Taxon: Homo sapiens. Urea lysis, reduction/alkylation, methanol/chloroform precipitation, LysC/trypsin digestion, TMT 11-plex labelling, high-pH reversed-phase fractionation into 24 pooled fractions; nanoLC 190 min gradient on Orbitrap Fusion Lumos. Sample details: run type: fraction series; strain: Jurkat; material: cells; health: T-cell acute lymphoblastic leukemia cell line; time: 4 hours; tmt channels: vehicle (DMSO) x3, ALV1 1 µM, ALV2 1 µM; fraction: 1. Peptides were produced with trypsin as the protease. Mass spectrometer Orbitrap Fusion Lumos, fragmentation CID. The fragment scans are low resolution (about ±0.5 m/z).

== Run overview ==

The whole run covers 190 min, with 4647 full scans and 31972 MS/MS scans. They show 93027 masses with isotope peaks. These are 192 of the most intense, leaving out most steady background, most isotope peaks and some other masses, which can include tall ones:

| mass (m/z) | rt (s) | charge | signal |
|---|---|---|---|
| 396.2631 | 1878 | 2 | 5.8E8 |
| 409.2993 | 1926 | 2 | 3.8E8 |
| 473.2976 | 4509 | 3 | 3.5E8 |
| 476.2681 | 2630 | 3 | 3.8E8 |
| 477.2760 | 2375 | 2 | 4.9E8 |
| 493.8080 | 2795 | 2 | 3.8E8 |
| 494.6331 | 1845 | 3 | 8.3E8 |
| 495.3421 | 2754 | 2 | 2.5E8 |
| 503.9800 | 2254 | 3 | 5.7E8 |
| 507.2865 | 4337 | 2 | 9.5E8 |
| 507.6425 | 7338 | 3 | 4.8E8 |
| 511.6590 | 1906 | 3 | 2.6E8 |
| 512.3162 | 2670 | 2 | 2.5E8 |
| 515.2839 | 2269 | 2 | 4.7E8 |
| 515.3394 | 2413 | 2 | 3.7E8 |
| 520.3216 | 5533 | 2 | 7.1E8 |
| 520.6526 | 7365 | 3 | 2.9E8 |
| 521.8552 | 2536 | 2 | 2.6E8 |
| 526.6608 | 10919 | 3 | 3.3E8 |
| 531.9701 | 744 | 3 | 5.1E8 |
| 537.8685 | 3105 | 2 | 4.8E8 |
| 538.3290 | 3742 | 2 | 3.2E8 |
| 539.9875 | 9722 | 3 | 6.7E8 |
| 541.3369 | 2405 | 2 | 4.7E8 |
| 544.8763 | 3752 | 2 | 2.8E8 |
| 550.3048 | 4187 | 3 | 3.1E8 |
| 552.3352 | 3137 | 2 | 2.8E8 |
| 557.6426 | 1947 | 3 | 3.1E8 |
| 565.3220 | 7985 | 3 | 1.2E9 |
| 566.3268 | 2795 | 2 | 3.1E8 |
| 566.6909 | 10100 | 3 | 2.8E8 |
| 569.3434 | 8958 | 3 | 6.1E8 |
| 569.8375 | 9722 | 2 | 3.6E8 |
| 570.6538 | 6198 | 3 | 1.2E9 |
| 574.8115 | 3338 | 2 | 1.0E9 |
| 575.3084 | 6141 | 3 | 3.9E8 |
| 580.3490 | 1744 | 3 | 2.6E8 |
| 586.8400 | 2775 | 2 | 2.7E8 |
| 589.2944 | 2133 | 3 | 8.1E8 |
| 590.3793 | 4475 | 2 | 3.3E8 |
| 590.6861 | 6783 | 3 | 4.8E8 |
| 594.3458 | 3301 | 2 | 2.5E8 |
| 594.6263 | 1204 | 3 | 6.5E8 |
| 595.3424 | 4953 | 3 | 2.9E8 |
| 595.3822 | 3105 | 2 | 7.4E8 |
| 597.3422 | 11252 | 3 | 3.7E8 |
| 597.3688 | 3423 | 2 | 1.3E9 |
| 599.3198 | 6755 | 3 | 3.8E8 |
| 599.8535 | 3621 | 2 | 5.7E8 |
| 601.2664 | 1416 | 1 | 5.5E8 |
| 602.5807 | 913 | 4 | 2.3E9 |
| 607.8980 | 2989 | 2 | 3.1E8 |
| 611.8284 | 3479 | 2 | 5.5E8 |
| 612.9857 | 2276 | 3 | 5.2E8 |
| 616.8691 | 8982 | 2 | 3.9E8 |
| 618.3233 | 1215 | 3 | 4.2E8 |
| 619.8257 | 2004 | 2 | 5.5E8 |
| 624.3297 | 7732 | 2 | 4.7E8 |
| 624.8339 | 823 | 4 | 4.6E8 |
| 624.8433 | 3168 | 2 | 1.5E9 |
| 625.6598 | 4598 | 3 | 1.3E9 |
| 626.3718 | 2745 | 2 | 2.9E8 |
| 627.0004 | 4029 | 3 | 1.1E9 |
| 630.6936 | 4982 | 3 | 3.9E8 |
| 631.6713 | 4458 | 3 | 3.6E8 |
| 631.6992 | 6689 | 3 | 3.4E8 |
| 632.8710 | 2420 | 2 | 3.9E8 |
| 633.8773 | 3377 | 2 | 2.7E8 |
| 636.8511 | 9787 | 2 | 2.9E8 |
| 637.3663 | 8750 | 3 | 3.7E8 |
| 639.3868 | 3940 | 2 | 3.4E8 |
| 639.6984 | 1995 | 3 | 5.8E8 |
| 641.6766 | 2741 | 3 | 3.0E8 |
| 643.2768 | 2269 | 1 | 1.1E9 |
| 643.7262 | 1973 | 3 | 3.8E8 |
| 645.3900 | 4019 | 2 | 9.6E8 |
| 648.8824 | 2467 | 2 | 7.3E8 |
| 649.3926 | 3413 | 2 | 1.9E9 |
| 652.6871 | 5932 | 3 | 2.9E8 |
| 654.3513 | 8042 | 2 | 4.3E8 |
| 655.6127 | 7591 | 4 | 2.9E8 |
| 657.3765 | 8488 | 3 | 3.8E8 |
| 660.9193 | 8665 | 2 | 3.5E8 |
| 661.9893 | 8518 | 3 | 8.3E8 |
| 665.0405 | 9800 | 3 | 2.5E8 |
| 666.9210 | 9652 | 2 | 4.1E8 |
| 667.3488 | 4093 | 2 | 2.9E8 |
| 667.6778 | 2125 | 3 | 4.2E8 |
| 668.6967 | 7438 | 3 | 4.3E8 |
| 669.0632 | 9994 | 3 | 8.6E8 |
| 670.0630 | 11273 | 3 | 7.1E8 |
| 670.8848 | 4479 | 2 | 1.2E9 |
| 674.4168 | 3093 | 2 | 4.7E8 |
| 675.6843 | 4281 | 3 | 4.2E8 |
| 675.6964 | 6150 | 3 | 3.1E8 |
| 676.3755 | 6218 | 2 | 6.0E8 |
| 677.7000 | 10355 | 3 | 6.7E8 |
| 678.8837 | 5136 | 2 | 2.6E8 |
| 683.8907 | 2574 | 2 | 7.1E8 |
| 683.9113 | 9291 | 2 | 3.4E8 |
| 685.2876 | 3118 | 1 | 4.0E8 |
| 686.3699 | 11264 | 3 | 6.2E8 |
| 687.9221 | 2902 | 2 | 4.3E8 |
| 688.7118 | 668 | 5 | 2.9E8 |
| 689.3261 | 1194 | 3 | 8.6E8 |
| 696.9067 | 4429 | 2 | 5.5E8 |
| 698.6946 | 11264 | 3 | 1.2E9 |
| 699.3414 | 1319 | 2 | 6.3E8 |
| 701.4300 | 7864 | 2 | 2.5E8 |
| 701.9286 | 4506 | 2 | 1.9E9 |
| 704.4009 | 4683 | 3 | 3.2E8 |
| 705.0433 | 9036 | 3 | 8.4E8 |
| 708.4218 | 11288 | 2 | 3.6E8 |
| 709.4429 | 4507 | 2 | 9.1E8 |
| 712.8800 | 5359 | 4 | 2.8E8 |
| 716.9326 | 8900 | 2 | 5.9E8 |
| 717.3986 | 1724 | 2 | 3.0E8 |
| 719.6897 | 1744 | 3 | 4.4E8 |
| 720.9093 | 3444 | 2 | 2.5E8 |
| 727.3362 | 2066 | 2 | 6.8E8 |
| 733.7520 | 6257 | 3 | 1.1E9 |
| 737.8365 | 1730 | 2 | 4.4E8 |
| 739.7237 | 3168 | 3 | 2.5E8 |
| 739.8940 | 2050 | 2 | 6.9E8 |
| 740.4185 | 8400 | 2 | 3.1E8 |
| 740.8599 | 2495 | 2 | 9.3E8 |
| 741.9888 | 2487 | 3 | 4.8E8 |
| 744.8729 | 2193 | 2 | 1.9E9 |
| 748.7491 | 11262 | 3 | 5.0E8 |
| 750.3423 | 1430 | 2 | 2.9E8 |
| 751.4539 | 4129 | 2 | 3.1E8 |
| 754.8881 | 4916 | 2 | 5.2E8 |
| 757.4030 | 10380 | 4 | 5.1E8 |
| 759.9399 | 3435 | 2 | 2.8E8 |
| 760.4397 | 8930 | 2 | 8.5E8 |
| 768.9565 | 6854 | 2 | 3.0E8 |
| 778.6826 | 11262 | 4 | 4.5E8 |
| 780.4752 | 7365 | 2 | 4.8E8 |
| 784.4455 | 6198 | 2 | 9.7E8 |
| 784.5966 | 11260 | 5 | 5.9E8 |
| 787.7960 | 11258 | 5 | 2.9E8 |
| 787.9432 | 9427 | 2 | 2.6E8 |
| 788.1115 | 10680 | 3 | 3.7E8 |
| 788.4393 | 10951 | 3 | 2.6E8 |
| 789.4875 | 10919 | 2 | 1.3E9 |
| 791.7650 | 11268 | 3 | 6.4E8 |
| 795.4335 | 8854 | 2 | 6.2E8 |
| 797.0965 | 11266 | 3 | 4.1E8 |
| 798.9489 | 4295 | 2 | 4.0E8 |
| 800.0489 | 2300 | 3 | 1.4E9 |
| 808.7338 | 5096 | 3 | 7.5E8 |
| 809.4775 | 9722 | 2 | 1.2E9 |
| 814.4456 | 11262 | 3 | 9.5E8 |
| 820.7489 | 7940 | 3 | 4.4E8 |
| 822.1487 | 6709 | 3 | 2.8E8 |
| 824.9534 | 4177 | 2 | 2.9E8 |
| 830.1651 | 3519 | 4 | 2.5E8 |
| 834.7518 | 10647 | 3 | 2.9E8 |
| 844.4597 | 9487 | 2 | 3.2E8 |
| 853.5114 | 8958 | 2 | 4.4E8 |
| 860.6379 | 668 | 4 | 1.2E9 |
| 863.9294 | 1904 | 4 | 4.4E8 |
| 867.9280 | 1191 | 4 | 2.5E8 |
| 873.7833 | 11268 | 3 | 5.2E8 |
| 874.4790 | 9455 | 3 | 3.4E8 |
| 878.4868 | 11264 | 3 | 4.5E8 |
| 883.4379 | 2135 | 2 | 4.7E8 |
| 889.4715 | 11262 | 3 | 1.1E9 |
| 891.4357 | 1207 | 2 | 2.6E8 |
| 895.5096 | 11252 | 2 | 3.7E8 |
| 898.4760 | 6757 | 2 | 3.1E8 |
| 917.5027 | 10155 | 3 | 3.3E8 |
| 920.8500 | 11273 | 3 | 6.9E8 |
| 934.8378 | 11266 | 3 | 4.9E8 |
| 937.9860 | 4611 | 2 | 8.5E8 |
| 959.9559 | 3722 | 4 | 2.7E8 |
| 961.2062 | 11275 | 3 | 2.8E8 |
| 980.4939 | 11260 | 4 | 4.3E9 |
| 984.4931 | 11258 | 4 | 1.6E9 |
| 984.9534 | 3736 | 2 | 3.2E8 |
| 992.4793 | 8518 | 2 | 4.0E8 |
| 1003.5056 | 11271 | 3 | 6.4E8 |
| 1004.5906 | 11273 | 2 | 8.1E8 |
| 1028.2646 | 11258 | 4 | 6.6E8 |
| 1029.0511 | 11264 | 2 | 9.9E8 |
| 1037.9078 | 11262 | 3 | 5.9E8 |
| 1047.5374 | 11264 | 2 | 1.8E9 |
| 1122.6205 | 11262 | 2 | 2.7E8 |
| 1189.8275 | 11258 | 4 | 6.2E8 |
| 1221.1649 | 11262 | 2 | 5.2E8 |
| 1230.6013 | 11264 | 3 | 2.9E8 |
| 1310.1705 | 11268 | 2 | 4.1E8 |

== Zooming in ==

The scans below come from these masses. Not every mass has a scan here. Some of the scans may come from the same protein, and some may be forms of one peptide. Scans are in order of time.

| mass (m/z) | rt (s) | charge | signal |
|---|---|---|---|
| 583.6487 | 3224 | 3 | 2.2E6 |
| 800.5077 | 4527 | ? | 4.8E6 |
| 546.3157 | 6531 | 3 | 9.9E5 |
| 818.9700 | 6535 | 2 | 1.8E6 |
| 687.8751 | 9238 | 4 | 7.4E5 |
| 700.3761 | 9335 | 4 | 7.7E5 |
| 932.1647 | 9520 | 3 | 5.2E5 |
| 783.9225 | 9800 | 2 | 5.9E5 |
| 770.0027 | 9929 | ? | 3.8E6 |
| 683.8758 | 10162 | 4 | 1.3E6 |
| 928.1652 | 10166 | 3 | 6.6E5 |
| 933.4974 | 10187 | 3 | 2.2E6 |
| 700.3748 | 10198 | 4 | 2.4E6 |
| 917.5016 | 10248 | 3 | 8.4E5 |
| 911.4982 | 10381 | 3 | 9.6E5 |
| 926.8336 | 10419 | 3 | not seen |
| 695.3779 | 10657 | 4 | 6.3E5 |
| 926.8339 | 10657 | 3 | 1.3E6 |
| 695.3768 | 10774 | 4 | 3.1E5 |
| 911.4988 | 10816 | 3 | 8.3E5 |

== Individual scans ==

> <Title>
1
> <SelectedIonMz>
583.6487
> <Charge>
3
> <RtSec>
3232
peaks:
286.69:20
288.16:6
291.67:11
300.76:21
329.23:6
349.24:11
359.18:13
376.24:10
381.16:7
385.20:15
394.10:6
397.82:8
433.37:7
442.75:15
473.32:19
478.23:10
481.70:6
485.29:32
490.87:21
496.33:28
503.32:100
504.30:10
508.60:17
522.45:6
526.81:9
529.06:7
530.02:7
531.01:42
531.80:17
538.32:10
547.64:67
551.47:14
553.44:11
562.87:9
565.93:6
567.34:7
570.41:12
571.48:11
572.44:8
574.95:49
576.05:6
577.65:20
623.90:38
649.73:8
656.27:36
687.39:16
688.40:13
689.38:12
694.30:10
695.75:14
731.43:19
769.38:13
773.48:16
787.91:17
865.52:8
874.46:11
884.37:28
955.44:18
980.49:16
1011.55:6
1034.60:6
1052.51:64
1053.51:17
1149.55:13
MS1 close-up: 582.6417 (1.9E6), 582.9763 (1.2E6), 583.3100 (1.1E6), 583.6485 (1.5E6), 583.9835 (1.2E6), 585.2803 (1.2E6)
Ions assigned:
* 288.16 = y2 +LR
* 359.18 = y3 +A
* 496.33 = y4 +H
* 656.27 = y5 +C(+57.02)
* 769.38 = y6 +L
* 385.20 = y6++
* 884.37 = y7 +D
* 442.75 = y7++
* 955.44 = y8 +A
* 1052.51 = y9 +P
* 526.81 = y9++
* 1149.55 = y10 +P
* 574.95 = y10++
* 623.90 = y11++ +P
* 329.23 = b1 +(+229.16)-V
* 503.32 = b3 +SS
* 865.52 = b7
* 433.37 = b7++
* 980.49 = b8 +D
* 490.87 = b8++
* 547.64 = b9++ +L
* 695.75 = b11++ +C(+57.02)H
* 731.43 = b12++ +A
* 787.91 = b13++ +L
* 485.29 = b3-H2O
* 481.70 = b8-H2O++
* 538.32 = b9-H2O++
* 478.23 = y8++ or y4-H2O
* 577.65 = precursor-H2O+++
* 504.30 = b3 iso1
* 1053.51 = y9 iso1
Top candidate: (+229.16)-VSSPPPADLC(+57.02)HALR
Certainty: very strong, 99%
From: Elongation factor 1-beta (EEF1B2, P24534)

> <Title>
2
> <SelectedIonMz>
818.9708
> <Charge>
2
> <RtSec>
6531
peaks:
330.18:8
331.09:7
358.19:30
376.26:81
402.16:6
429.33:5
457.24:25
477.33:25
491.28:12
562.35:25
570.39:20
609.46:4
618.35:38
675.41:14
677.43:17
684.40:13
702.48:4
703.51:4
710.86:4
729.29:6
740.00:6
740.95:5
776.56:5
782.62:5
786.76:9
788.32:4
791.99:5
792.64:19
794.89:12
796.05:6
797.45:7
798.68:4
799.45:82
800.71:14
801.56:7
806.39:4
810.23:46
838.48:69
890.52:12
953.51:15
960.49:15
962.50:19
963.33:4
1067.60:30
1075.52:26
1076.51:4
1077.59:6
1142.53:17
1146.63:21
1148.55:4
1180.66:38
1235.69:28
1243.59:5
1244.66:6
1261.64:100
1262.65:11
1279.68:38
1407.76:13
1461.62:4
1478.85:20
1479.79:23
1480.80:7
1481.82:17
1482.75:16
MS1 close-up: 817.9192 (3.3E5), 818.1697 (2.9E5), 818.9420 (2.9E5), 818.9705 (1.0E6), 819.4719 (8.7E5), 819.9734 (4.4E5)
Ions assigned:
* 376.26 = y1 +K(+229.16)
* 491.28 = y2 +D
* 562.35 = y3 +A
* 675.41 = y4 +L
* 838.48 = y5 +Y
* 953.51 = y6 +D
* 477.33 = y6++
* 1067.60 = y7 +N
* 1180.66 = y8 +L
* 1279.68 = y9 +V
* 358.19 = b1 +(+229.16)-Q
* 457.24 = b2 +V
* 570.39 = b3 +L
* 684.40 = b4 +N
* 799.45 = b5 +D
* 962.50 = b6 +Y
* 1075.52 = b7 +L
* 1146.63 = b8 +A
* 1261.64 = b9 +D
* 1243.59 = b9-H2O
* 1244.66 = b9-NH3
* 330.18 = a1
* 429.33 = a2
* 810.23 = precursor-H2O++
* 963.33 = b6 iso1
* 1076.51 = b7 iso1
Top candidate: (+229.16)-QVLNDYLADK(+229.16)
Certainty: very strong, 99%
From: Elongation factor 1-beta (EEF1B2, P24534)

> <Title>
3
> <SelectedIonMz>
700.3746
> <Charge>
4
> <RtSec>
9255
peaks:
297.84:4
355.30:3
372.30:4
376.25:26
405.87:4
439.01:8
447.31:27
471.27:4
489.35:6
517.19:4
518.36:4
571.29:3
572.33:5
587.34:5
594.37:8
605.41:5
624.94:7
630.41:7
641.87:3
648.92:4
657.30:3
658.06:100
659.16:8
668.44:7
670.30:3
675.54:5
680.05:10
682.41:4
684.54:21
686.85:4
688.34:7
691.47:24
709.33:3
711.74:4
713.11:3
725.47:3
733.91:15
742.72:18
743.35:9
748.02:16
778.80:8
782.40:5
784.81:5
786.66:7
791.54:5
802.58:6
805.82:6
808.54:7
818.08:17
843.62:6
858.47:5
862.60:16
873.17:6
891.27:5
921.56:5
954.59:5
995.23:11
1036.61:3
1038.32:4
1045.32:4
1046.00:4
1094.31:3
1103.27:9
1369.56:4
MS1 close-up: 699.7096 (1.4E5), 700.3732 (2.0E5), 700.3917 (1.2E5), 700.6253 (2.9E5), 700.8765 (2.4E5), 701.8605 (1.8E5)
Ions assigned:
* 376.25 = y1 +K(+229.16)
* 447.31 = y2 +A
* 594.37 = y3 +M(+15.99)
* 709.33 = y4 +D
* 355.30 = y4++
* 742.72 = y10++
* 630.41 = b4
* 858.47 = b6 +LD
* 658.06 = b8++ +VK(+229.16)
* 873.17 = b11++ +PW(+31.99)D
* 995.23 = b13++ +DE
* 1103.27 = b15++ +TD
* 1369.56 = y9-H2O
* 733.91 = y10-H2O++
* 680.05 = y13-H2O+++
* 725.47 = b5-H2O
* 489.35 = a3
Top candidate: (+229.16)-SSILLDVK(+229.16)PW(+31.99)DDETDM(+15.99)AK(+229.16)
Certainty: strong, 85%
Lower-ranked matches: none of these (very weak, 15%)
From: Elongation factor 1-beta (EEF1B2, P24534)

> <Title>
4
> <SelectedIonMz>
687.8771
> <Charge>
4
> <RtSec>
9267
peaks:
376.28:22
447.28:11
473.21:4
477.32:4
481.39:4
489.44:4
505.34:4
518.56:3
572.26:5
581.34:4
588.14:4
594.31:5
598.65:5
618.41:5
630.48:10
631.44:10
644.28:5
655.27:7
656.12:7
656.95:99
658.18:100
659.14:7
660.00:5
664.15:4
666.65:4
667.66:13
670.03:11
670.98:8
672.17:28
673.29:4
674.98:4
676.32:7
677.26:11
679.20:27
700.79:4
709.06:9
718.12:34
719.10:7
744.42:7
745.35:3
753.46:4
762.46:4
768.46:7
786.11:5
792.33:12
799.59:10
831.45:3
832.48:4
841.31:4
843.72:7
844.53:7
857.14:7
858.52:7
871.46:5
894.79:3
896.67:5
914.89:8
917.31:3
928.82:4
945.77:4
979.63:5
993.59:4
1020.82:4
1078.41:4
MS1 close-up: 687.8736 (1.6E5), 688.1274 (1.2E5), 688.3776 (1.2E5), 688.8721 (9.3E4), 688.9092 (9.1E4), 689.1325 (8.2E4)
Ions assigned:
* 376.28 = y1 +K(+229.16)
* 447.28 = y2 +A
* 594.31 = y3 +M(+15.99)
* 792.33 = y5 +T(-18.01)D
* 718.12 = y10++
* 630.48 = b4
* 858.52 = b6 +LD
* 658.18 = b8++ +VK(+229.16)
* 799.59 = b10++ +PW
Top candidate: (+229.16)-SSILLDVK(+229.16)PWDDET(-18.01)DM(+15.99)AK(+229.16)
Certainty: weak, 45%
Lower-ranked matches: (+229.16)-SSILLDVK(+229.16)PWDDETD(-18.01)M(+15.99)AK(+229.16) (very weak, 25%); (+229.16)-SSILLDVK(+229.16)PWDD(-18.01)ETDM(+15.99)AK(+229.16) (very weak, 10%); (+229.16)-SSILLDVK(+229.16)PWDDE(-18.01)TDM(+15.99)AK(+229.16) (very weak, 5%); none of these (very weak, 15%)
From: Elongation factor 1-beta (EEF1B2, P24534)

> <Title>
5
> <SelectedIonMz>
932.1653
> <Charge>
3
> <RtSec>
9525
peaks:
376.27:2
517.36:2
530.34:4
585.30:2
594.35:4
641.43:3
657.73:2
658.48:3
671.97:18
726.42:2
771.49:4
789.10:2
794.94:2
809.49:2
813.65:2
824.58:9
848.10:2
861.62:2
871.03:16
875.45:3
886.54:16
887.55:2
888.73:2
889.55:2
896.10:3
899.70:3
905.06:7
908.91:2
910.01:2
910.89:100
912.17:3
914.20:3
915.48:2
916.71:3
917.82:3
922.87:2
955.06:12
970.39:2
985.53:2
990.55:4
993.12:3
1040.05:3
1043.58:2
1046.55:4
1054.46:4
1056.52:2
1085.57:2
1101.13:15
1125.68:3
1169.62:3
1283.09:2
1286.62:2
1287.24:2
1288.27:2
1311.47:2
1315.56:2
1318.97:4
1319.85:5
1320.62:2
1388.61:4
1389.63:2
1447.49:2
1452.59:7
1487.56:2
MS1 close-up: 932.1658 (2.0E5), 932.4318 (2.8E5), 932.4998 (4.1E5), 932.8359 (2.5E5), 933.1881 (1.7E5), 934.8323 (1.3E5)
Ions assigned:
* 376.27 = y1 +K(+229.16)
* 594.35 = y3 +M(+15.99)A
* 1054.46 = y7
* 1169.62 = y8 +D
* 1452.59 = y10 +PW
* 955.06 = y12++ +VK(+229.16)
* 1125.68 = y15++ +LLD
* 658.48 = b4
* 771.49 = b5 +L
* 886.54 = b6 +D
* 985.53 = b7 +V
* 671.97 = b8++ +K(+229.16)
* 813.65 = b10++ +PW
* 871.03 = b11++ +D
* 993.12 = b13++ +DE
* 1101.13 = b15++ +TD
* 887.55 = b6 iso1
Top candidate: (+229.16)-S(+27.99)SILLDVK(+229.16)PWDDETDM(+15.99)AK(+229.16)
Certainty: weak, 45%
Lower-ranked matches: (+229.16)-SS(+27.99)ILLDVK(+229.16)PWDDETDM(+15.99)AK(+229.16) (weak, 45%); none of these (very weak, 10%)
From: Elongation factor 1-beta (EEF1B2, P24534)

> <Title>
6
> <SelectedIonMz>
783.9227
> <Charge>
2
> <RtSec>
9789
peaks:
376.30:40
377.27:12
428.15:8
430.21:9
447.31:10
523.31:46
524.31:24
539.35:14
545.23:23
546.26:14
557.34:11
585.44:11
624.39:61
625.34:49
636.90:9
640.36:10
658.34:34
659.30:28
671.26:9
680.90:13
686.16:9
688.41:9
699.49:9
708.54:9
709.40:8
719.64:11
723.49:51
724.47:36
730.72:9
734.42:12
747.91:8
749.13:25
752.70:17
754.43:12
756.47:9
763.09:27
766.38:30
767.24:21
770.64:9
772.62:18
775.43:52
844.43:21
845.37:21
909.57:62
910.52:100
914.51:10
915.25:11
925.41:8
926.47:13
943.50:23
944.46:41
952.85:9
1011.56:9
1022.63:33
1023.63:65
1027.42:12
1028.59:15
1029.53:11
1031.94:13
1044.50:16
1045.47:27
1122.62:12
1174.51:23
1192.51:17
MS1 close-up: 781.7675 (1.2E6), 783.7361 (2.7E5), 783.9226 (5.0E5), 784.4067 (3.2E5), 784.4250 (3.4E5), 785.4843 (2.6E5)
Ions assigned:
* 376.30 = y1 +K(+229.16)
* 523.31 = y2 +F
* 624.39 = y3 +T
* 723.49 = y4 +V
* 909.57 = y5 +W
* 1022.63 = y6 +I
* 545.23 = b6
* 658.34 = b7 +I
* 844.43 = b8 +W
* 943.50 = b9 +V
* 1044.50 = b10 +T
* 428.15 = b5-H2O
* 640.36 = b7-H2O
* 925.41 = b9-H2O
* 377.27 = y1 iso1
Top candidate: DDGSAVIWVTFK(+229.16)
Certainty: very strong, 99%
From: Coactosin-like protein (COTL1, Q14019)

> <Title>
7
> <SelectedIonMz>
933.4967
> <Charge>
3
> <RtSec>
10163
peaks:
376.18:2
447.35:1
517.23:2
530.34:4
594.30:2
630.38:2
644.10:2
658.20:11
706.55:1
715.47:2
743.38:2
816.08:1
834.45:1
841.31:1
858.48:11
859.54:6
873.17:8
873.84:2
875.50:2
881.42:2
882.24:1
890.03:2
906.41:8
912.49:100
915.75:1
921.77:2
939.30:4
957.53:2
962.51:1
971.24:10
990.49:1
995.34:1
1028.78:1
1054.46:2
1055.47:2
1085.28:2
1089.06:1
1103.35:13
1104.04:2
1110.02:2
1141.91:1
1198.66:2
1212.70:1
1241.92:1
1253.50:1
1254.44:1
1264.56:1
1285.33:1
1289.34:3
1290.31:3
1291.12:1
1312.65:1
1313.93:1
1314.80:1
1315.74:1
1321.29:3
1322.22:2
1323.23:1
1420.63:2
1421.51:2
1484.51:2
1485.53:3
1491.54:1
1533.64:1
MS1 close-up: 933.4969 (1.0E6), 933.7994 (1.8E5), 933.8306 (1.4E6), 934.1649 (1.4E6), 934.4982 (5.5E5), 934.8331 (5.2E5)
Same neutral mass as scan 3, in a different charge state, but 15 min later. Shared peaks include scan 3's b4, b6, b8++, b11++, b15++ and y3.
Ions assigned:
* 594.30 = y3 +M(+15.99)AK(+229.16)
* 939.30 = y6 +ETD
* 1054.46 = y7 +D
* 971.24 = y12++
* 1085.28 = y14++ +LD
* 517.23 = b3 +(+229.16)-SSI
* 630.38 = b4 +L
* 858.48 = b6 +LD
* 658.20 = b8++ +VK(+229.16)
* 873.17 = b11++ +PW(+31.99)D
* 1103.35 = b15++
* 912.49 = y11-H2O++
* 859.54 = b6 iso1
* 1055.47 = y7 iso1
Top candidate: (+229.16)-SSILLDVK(+229.16)PW(+31.99)DDETDM(+15.99)AK(+229.16)
Certainty: strong, 85%
Lower-ranked matches: none of these (very weak, 15%)
From: Elongation factor 1-beta (EEF1B2, P24534)

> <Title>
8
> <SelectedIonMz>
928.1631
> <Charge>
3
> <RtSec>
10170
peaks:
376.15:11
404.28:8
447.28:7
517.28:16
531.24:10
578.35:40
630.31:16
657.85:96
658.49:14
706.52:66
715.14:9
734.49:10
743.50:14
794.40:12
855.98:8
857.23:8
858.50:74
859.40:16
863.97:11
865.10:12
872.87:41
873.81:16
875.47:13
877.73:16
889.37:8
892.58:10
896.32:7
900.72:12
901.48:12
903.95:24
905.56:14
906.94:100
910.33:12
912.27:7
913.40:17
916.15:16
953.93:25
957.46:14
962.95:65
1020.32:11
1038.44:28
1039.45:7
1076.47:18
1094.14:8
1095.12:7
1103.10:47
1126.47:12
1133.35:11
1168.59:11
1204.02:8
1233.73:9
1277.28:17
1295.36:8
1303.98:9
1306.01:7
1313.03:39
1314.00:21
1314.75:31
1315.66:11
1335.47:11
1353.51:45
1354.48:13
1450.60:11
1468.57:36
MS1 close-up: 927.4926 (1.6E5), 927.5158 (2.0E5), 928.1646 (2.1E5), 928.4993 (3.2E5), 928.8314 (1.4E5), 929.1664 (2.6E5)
Compared with scan 7, the neutral mass is about 16.00 Da lighter. The peaks in common include scan 7's b3, b4, b6, b8++, b11++ and b15++. Moved by the same mass, divided by the ion's charge: that scan's y3 to 578.35, y7 to 1038.44, y12++ to 962.95.
Ions assigned:
* 447.28 = y2 +AK(+229.16)
* 578.35 = y3 +M
* 794.40 = y5 +TD
* 1038.44 = y7 +DE
* 1468.57 = y10 +PW(+31.99)D
* 913.40 = y11++ +K(+229.16)
* 962.95 = y12++ +V
* 1233.73 = y17++
* 404.28 = b2 +(+229.16)-SS
* 517.28 = b3 +I
* 630.31 = b4 +L
* 743.50 = b5 +L
* 858.50 = b6 +D
* 957.46 = b7 +V
* 1314.75 = b8 +K(+229.16)
* 657.85 = b8++
* 706.52 = b9++ +P
* 872.87 = b11++ +W(+31.99)D
* 1103.10 = b15++
* 1168.59 = b16++ +M
* 1204.02 = b17++ +A
* 1450.60 = y10-H2O
* 953.93 = y12-H2O++
* 863.97 = b11-H2O++
* 1094.14 = b15-H2O++
* 376.15 = y1 or a2
* 859.40 = b6 iso1
* 1039.45 = y7 iso1
* 1315.66 = b8 iso1
Top candidate: (+229.16)-SSILLDVK(+229.16)PW(+31.99)DDETDMAK(+229.16)
Certainty: strong, 85%
Lower-ranked matches: none of these (very weak, 15%)
From: Elongation factor 1-beta (EEF1B2, P24534)

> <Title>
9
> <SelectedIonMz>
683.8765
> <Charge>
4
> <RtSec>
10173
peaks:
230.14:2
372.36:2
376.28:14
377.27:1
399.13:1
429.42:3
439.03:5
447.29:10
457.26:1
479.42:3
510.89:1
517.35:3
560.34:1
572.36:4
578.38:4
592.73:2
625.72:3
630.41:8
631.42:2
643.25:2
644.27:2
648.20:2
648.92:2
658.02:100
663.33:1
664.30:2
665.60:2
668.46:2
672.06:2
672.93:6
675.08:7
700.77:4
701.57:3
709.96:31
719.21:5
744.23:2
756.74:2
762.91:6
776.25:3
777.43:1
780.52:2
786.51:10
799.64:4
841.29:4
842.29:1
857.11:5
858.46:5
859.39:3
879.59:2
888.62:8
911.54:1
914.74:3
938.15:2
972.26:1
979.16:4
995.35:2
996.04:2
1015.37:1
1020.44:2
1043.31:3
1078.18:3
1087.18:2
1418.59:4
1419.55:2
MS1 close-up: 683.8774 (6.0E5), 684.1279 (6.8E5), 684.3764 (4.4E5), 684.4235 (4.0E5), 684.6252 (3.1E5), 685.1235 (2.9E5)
Compared with scan 8, the neutral mass is about 49.99 Da lighter. Shared peaks include that scan's b3, b4, b6, b8++, y2 and y3. Shifted by that mass, divided by the ion's charge: scan 8's b15++ to 1078.18, y10 to 1418.59, y11++ to 888.62.
Ions assigned:
* 376.28 = y1 +K(+229.16)
* 447.29 = y2 +A
* 578.38 = y3 +M
* 1020.44 = y7
* 1418.59 = y10 +PWD
* 709.96 = y10++
* 888.62 = y11++ +K(+229.16)
* 517.35 = b3 +(+229.16)-SSI
* 630.41 = b4 +L
* 858.46 = b6 +LD
* 658.02 = b8++ +VK(+229.16)
* 799.64 = b10++ +PW
* 857.11 = b11++ +D
* 914.74 = b12++ +D
* 979.16 = b13++ +E
* 1078.18 = b15++ +TD(-18.01)
* 700.77 = y10-H2O++
* 377.27 = y1 iso1
* 631.42 = b4 iso1
* 859.39 = b6 iso1
* 1419.55 = y10 iso1
Top candidate: (+229.16)-SSILLDVK(+229.16)PWDDETD(-18.01)MAK(+229.16)
Certainty: weak, 60%
Lower-ranked matches: (+229.16)-SSILLDVK(+229.16)PWDDET(-18.01)DMAK(+229.16) (very weak, 25%); none of these (very weak, 15%)
From: Elongation factor 1-beta (EEF1B2, P24534)

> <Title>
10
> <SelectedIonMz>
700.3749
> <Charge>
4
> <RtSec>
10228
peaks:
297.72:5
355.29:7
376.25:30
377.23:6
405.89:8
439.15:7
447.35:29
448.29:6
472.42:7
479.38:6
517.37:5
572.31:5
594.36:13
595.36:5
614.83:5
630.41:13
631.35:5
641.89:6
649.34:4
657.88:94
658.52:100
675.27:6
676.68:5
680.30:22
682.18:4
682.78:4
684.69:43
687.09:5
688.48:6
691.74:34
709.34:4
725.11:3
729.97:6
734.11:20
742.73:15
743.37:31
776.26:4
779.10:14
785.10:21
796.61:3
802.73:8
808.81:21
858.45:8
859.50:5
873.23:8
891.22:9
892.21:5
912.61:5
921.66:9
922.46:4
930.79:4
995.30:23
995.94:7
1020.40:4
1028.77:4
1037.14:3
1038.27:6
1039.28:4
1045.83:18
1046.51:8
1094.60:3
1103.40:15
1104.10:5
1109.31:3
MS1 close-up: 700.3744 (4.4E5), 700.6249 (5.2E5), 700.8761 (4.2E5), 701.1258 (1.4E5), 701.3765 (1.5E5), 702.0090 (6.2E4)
Same precursor as scan 3, but 16 min later. Shared peaks include that scan's b8++, b13++, b15++, y1, y2, y3, y4 and y10++.
Ions assigned:
* 376.25 = y1 +K(+229.16)
* 447.35 = y2 +A
* 594.36 = y3 +M(+15.99)
* 709.34 = y4 +D
* 742.73 = y10++
* 517.37 = b3 +(+229.16)-SSI
* 630.41 = b4 +L
* 858.45 = b6 +LD
* 657.88 = b8++ +VK(+229.16)
* 995.30 = b13++
* 1045.83 = b14++ +T
* 1103.40 = b15++ +D
* 680.30 = y13-H2O+++ or y13-NH3+++
* 921.66 = y11++ or b12-H2O++
* 377.23 = y1 iso1
* 448.29 = y2 iso1
* 595.36 = y3 iso1
* 631.35 = b4 iso1
* 859.50 = b6 iso1
Top candidate: (+229.16)-SSILLDVK(+229.16)PW(+31.99)DDETDM(+15.99)AK(+229.16)
Certainty: strong, 85%
Lower-ranked matches: none of these (very weak, 15%)
From: Elongation factor 1-beta (EEF1B2, P24534)

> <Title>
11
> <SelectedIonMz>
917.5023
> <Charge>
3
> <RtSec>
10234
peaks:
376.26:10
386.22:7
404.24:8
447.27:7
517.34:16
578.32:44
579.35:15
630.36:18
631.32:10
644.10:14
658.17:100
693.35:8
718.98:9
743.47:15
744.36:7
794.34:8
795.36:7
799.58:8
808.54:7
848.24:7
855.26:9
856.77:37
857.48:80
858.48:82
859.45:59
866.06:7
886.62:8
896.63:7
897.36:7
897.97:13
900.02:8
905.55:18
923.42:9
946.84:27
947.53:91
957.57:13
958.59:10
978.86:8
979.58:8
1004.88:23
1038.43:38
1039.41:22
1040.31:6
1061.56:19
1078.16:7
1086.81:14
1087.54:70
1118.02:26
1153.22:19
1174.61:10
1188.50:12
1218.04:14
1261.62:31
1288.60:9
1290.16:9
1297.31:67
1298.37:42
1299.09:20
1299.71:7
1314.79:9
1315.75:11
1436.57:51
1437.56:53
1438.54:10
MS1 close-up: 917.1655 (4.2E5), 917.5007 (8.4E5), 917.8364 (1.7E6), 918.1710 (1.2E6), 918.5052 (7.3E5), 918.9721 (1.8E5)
Against scan 8, this peptide measures about 31.98 Da lighter. The peaks in common include scan 8's b6, b7, b8, b8++, y2, y3, y5 and y7. Moved by the same mass, divided by the ion's charge: scan 8's b15++ to 1087.54, b17++ to 1188.50, y10 to 1436.57, y11++ to 897.36, y12++ to 946.84.
Ions assigned:
* 376.26 = y1 +K(+229.16)
* 447.27 = y2 +A
* 578.32 = y3 +M
* 693.35 = y4 +D
* 794.34 = y5 +T
* 923.42 = y6 +E
* 1038.43 = y7 +D
* 1436.57 = y10 +PWD
* 718.98 = y10++
* 897.36 = y11++ +K(+229.16)
* 946.84 = y12++ +V
* 1004.88 = y13++ +D
* 1118.02 = y15++ +LL
* 1174.61 = y16++ +I
* 1218.04 = y17++ +S
* 404.24 = b2 +(+229.16)-SS
* 517.34 = b3 +I
* 630.36 = b4 +L
* 743.47 = b5 +L
* 858.48 = b6 +D
* 957.57 = b7 +V
* 1314.79 = b8 +K(+229.16)
* 658.17 = b8++
* 799.58 = b10++ +PW
* 857.48 = b11++ +D
* 978.86 = b13++ +DE
* 1087.54 = b15++ +TD
* 1188.50 = b17++ +MA
* 386.22 = b2-H2O
* 1078.16 = b15-H2O++
* 579.35 = y3 iso1
* 631.32 = b4 iso1
* 744.36 = b5 iso1
* 958.59 = b7 iso1
* 1039.41 = y7 iso1
* 1437.56 = y10 iso1
Top candidate: (+229.16)-SSILLDVK(+229.16)PWDDETDMAK(+229.16)
Certainty: very strong, 99%
From: Elongation factor 1-beta (EEF1B2, P24534)

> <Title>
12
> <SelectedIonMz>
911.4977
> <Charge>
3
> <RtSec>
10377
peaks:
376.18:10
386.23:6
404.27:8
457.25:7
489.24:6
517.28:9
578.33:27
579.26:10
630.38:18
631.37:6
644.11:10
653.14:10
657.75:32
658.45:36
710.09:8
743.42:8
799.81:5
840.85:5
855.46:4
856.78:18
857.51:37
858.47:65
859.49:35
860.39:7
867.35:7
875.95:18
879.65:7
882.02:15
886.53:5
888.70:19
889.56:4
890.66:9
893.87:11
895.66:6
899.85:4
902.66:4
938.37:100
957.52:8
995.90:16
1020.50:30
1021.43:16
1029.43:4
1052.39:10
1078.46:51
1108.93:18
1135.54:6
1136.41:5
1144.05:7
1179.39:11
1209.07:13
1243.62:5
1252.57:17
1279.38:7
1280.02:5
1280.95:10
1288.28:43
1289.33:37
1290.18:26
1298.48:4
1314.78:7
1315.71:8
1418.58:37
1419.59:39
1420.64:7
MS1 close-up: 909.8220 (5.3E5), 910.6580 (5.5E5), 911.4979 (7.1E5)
Ions assigned:
* 578.33 = y3 +MAK(+229.16)
* 1020.50 = y7
* 1135.54 = y8 +D
* 1418.58 = y10 +PW
* 710.09 = y10++
* 888.70 = y11++ +K(+229.16)
* 938.37 = y12++ +V
* 995.90 = y13++ +D
* 1052.39 = y14++ +L
* 1108.93 = y15++ +L
* 1209.07 = y17++ +SI
* 404.27 = b2 +(+229.16)-SS
* 517.28 = b3 +I
* 630.38 = b4 +L
* 743.42 = b5 +L
* 858.47 = b6 +D
* 957.52 = b7 +V
* 1314.78 = b8 +K(+229.16)
* 657.75 = b8++
* 856.78 = b11++ +PWD
* 1078.46 = b15++
* 1144.05 = b16++ +M
* 1179.39 = b17++ +A
* 386.23 = b2-H2O
* 489.24 = a3
* 376.18 = y1 or a2
* 579.26 = y3 iso1
* 631.37 = b4 iso1
* 859.49 = b6 iso1
* 1021.43 = y7 iso1
* 1419.59 = y10 iso1
Top candidate: (+229.16)-SSILLDVK(+229.16)PWDDETD(-18.01)MAK(+229.16)
Certainty: weak, 45%
Lower-ranked matches: (+229.16)-SSILLDVK(+229.16)PWDDET(-18.01)DMAK(+229.16) (very weak, 20%); (+229.16)-SSILLDVK(+229.16)PWDD(-18.01)ETDMAK(+229.16) (very weak, 15%); (+229.16)-SSILLDVK(+229.16)PWDDE(-18.01)TDMAK(+229.16) (very weak, 5%); none of these (very weak, 15%)
From: Elongation factor 1-beta (EEF1B2, P24534)

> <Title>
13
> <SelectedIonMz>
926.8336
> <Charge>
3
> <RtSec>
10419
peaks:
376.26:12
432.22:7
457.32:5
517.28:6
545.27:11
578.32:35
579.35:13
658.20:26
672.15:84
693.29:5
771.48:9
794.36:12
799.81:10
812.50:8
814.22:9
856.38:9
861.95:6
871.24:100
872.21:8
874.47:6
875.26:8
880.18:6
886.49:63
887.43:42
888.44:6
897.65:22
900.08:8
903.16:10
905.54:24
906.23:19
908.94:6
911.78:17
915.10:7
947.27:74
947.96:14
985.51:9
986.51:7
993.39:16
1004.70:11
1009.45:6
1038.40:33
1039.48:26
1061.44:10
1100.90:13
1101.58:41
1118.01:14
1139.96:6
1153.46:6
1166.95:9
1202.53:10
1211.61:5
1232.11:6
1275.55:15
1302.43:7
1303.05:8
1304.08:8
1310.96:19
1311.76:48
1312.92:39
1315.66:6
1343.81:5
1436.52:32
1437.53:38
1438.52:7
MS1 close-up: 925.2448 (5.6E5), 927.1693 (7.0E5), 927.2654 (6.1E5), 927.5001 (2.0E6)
Ions assigned:
* 376.26 = y1 +K(+229.16)
* 578.32 = y3 +MA
* 693.29 = y4 +D
* 794.36 = y5 +T
* 1038.40 = y7 +DE
* 1153.46 = y8 +D
* 1436.52 = y10 +PW
* 897.65 = y11++ +K(+229.16)
* 947.27 = y12++ +V
* 1004.70 = y13++ +D
* 1061.44 = y14++ +L
* 1118.01 = y15++ +L
* 1232.11 = y17++ +S(+27.99)I
* 432.22 = b2 +(+229.16)-SS(+27.99)
* 545.27 = b3 +I
* 658.20 = b4 +L
* 771.48 = b5 +L
* 886.49 = b6 +D
* 985.51 = b7 +V
* 672.15 = b8++ +K(+229.16)
* 871.24 = b11++ +PWD
* 993.39 = b13++ +DE
* 1100.90 = b15++ +TD
* 1166.95 = b16++ +M
* 1202.53 = b17++ +A
* 861.95 = b11-H2O++
* 517.28 = a3
* 579.35 = y3 iso1
* 887.43 = b6 iso1
* 1039.48 = y7 iso1
Top candidate: (+229.16)-SS(+27.99)ILLDVK(+229.16)PWDDETDMAK(+229.16)
Certainty: weak, 50%
Lower-ranked matches: (+229.16)-S(+27.99)SILLDVK(+229.16)PWDDETDMAK(+229.16) (weak, 40%)
From: Elongation factor 1-beta (EEF1B2, P24534)

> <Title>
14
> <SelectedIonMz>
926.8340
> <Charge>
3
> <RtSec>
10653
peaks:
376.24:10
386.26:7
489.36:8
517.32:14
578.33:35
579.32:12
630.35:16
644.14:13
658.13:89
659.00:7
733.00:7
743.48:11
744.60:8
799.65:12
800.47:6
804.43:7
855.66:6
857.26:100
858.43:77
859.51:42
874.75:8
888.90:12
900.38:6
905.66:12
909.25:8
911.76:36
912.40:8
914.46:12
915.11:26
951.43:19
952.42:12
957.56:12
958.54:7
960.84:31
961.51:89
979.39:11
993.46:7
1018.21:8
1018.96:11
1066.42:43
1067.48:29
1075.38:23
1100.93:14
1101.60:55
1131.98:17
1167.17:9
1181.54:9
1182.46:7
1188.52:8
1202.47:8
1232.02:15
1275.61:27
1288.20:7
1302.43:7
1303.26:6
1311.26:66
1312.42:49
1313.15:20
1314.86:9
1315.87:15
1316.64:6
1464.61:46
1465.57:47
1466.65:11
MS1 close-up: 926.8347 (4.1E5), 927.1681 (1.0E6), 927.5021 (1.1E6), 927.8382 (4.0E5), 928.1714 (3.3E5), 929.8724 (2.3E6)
Compared with scan 11, this peptide measures about 28.00 Da heavier. The peaks in common include scan 11's b5, b7, b8, b8++, b10++, b11++, y1 and y3. Moved by the same mass, divided by the ion's charge: that scan's y6 to 951.43, y7 to 1066.42, y10 to 1464.61, y10++ to 733.00, y11++ to 911.76.
Ions assigned:
* 376.24 = y1 +K(+229.16)
* 578.33 = y3 +MA
* 951.43 = y6 +ET(+27.99)D
* 1066.42 = y7 +D
* 1181.54 = y8 +D
* 1464.61 = y10 +PW
* 733.00 = y10++
* 911.76 = y11++ +K(+229.16)
* 960.84 = y12++ +V
* 1018.96 = y13++ +D
* 1075.38 = y14++ +L
* 1131.98 = y15++ +L
* 1188.52 = y16++ +I
* 1232.02 = y17++ +S
* 517.32 = b3 +(+229.16)-SSI
* 630.35 = b4 +L
* 743.48 = b5 +L
* 957.56 = b7 +DV
* 1314.86 = b8 +K(+229.16)
* 658.13 = b8++
* 799.65 = b10++ +PW
* 857.26 = b11++ +D
* 914.46 = b12++ +D
* 979.39 = b13++ +E
* 1100.93 = b15++ +T(+27.99)D
* 804.43 = y5-H2O
* 386.26 = b2-H2O
* 905.66 = b12-H2O++
* 489.36 = a3
* 579.32 = y3 iso1
* 952.42 = y6 iso1
* 958.54 = b7 iso1
* 1067.48 = y7 iso1
* 1182.46 = y8 iso1
* 1465.57 = y10 iso1
Top candidate: (+229.16)-SSILLDVK(+229.16)PWDDET(+27.99)DMAK(+229.16)
Certainty: strong, 85%
Lower-ranked matches: none of these (very weak, 15%)
From: Elongation factor 1-beta (EEF1B2, P24534)

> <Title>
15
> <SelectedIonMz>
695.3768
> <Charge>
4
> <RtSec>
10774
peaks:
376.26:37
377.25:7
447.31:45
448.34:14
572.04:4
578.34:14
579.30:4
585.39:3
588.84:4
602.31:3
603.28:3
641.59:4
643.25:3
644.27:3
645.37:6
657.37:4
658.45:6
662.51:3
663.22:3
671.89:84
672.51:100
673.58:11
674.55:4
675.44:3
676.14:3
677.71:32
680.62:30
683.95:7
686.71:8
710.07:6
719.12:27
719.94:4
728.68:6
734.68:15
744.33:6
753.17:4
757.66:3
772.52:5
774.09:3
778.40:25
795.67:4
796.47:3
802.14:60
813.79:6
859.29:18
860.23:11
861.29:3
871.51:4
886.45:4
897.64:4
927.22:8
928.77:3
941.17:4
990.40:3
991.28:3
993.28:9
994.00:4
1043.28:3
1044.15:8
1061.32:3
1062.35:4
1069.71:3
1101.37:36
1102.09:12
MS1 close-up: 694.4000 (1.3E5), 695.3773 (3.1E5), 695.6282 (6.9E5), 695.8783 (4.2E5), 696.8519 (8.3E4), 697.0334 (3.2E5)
Ions assigned:
* 376.26 = y1 +K(+229.16)
* 447.31 = y2 +A
* 578.34 = y3 +M
* 719.12 = y10++
* 897.64 = y11++ +K(+229.16)
* 658.45 = b4
* 886.45 = b6 +LD
* 671.89 = b8++ +VK(+229.16)
* 993.28 = b13++
* 1101.37 = b15++ +TD
* 377.25 = y1 iso1
* 448.34 = y2 iso1
* 579.30 = y3 iso1
Top candidate: (+229.16)-S(+27.99)SILLDVK(+229.16)PWDDETDMAK(+229.16)
Certainty: weak, 45%
Lower-ranked matches: (+229.16)-SS(+27.99)ILLDVK(+229.16)PWDDETDMAK(+229.16) (weak, 45%)
From: Elongation factor 1-beta (EEF1B2, P24534)

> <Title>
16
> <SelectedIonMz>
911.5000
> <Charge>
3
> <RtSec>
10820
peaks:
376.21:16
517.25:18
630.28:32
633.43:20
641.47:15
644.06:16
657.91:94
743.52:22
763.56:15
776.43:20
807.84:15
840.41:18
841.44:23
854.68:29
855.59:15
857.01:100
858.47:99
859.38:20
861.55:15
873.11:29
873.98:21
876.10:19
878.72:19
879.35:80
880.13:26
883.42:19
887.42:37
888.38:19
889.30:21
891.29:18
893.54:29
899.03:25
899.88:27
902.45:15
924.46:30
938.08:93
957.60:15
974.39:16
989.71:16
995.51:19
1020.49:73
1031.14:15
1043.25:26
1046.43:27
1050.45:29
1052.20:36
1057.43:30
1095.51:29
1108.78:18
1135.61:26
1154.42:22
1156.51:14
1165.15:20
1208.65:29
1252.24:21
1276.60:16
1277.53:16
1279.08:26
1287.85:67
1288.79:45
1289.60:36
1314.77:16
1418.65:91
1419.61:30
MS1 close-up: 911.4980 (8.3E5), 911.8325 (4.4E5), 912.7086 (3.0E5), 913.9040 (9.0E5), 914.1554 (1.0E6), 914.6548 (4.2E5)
Ions assigned:
* 376.21 = y1 +K(+229.16)
* 776.43 = y5
* 1020.49 = y7 +DE
* 1135.61 = y8 +D
* 1418.65 = y10 +PW
* 938.08 = y12++ +VK(+229.16)
* 995.51 = y13++ +D
* 1052.20 = y14++ +L
* 1108.78 = y15++ +L
* 1165.15 = y16++ +I
* 1208.65 = y17++ +S
* 517.25 = b3 +(+229.16)-SSI
* 630.28 = b4 +L
* 743.52 = b5 +L
* 858.47 = b6 +D
* 957.60 = b7 +V
* 1314.77 = b8 +K(+229.16)
* 657.91 = b8++
* 857.01 = b11++ +PWD
* 840.41 = b6-H2O
* 859.38 = b6 iso1
* 1419.61 = y10 iso1
Top candidate: (+229.16)-SSILLDVK(+229.16)PWDDET(-18.01)DMAK(+229.16)
Certainty: weak, 45%
Lower-ranked matches: (+229.16)-SSILLDVK(+229.16)PWDDETD(-18.01)MAK(+229.16) (very weak, 35%); none of these (very weak, 20%)
From: Elongation factor 1-beta (EEF1B2, P24534), if the peptide is right

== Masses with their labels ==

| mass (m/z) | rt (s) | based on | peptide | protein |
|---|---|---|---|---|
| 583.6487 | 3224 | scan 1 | (+229.16)-VSSPPPADLC(+57.02)HALR | EEF1B2 |
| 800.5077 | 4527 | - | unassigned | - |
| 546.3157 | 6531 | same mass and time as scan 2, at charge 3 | (+229.16)-QVLNDYLADK(+229.16) | EEF1B2 |
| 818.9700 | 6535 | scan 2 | (+229.16)-QVLNDYLADK(+229.16) | EEF1B2 |
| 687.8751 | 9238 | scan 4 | (+229.16)-SSILLDVK(+229.16)PWDDET(-18.01)DM(+15.99)AK(+229.16) (site uncertain) | EEF1B2 |
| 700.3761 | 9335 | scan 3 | (+229.16)-SSILLDVK(+229.16)PW(+31.99)DDETDM(+15.99)AK(+229.16) | EEF1B2 |
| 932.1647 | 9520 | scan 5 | (+229.16)-S(+27.99)SILLDVK(+229.16)PWDDETDM(+15.99)AK(+229.16) (site uncertain) | EEF1B2 |
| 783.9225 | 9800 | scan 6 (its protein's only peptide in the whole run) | DDGSAVIWVTFK(+229.16) | COTL1 (rests on one peptide) |
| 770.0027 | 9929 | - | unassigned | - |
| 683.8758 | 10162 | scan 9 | (+229.16)-SSILLDVK(+229.16)PWDDETD(-18.01)MAK(+229.16) (site uncertain) | EEF1B2 |
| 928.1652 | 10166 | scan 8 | (+229.16)-SSILLDVK(+229.16)PW(+31.99)DDETDMAK(+229.16) | EEF1B2 |
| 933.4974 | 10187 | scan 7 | (+229.16)-SSILLDVK(+229.16)PW(+31.99)DDETDM(+15.99)AK(+229.16) | EEF1B2 |
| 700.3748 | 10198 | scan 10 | (+229.16)-SSILLDVK(+229.16)PW(+31.99)DDETDM(+15.99)AK(+229.16) | EEF1B2 |
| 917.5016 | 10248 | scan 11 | (+229.16)-SSILLDVK(+229.16)PWDDETDMAK(+229.16) | EEF1B2 |
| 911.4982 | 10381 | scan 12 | (+229.16)-SSILLDVK(+229.16)PWDDETD(-18.01)MAK(+229.16) (site uncertain) | EEF1B2 |
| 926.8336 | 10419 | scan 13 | (+229.16)-SS(+27.99)ILLDVK(+229.16)PWDDETDMAK(+229.16) (site uncertain) | EEF1B2 |
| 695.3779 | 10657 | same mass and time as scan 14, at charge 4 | (+229.16)-SSILLDVK(+229.16)PWDDET(+27.99)DMAK(+229.16) | EEF1B2 |
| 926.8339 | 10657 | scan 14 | (+229.16)-SSILLDVK(+229.16)PWDDET(+27.99)DMAK(+229.16) | EEF1B2 |
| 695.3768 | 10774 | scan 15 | (+229.16)-S(+27.99)SILLDVK(+229.16)PWDDETDMAK(+229.16) (site uncertain) | EEF1B2 |
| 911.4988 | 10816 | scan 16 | (+229.16)-SSILLDVK(+229.16)PWDDET(-18.01)DMAK(+229.16) (only a guess) | EEF1B2, if the peptide is right |

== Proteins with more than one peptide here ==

- Scans 1, 2, 3, 4, 5, 7, 8, 9, 10, 11, 12, 13, 14 and 15: 3 peptides of Elongation factor 1-beta (EEF1B2, P24534). These scans cover residues 13-22, 41-54 and 140-157 of its 225 residues. Scan 16 may belong here too.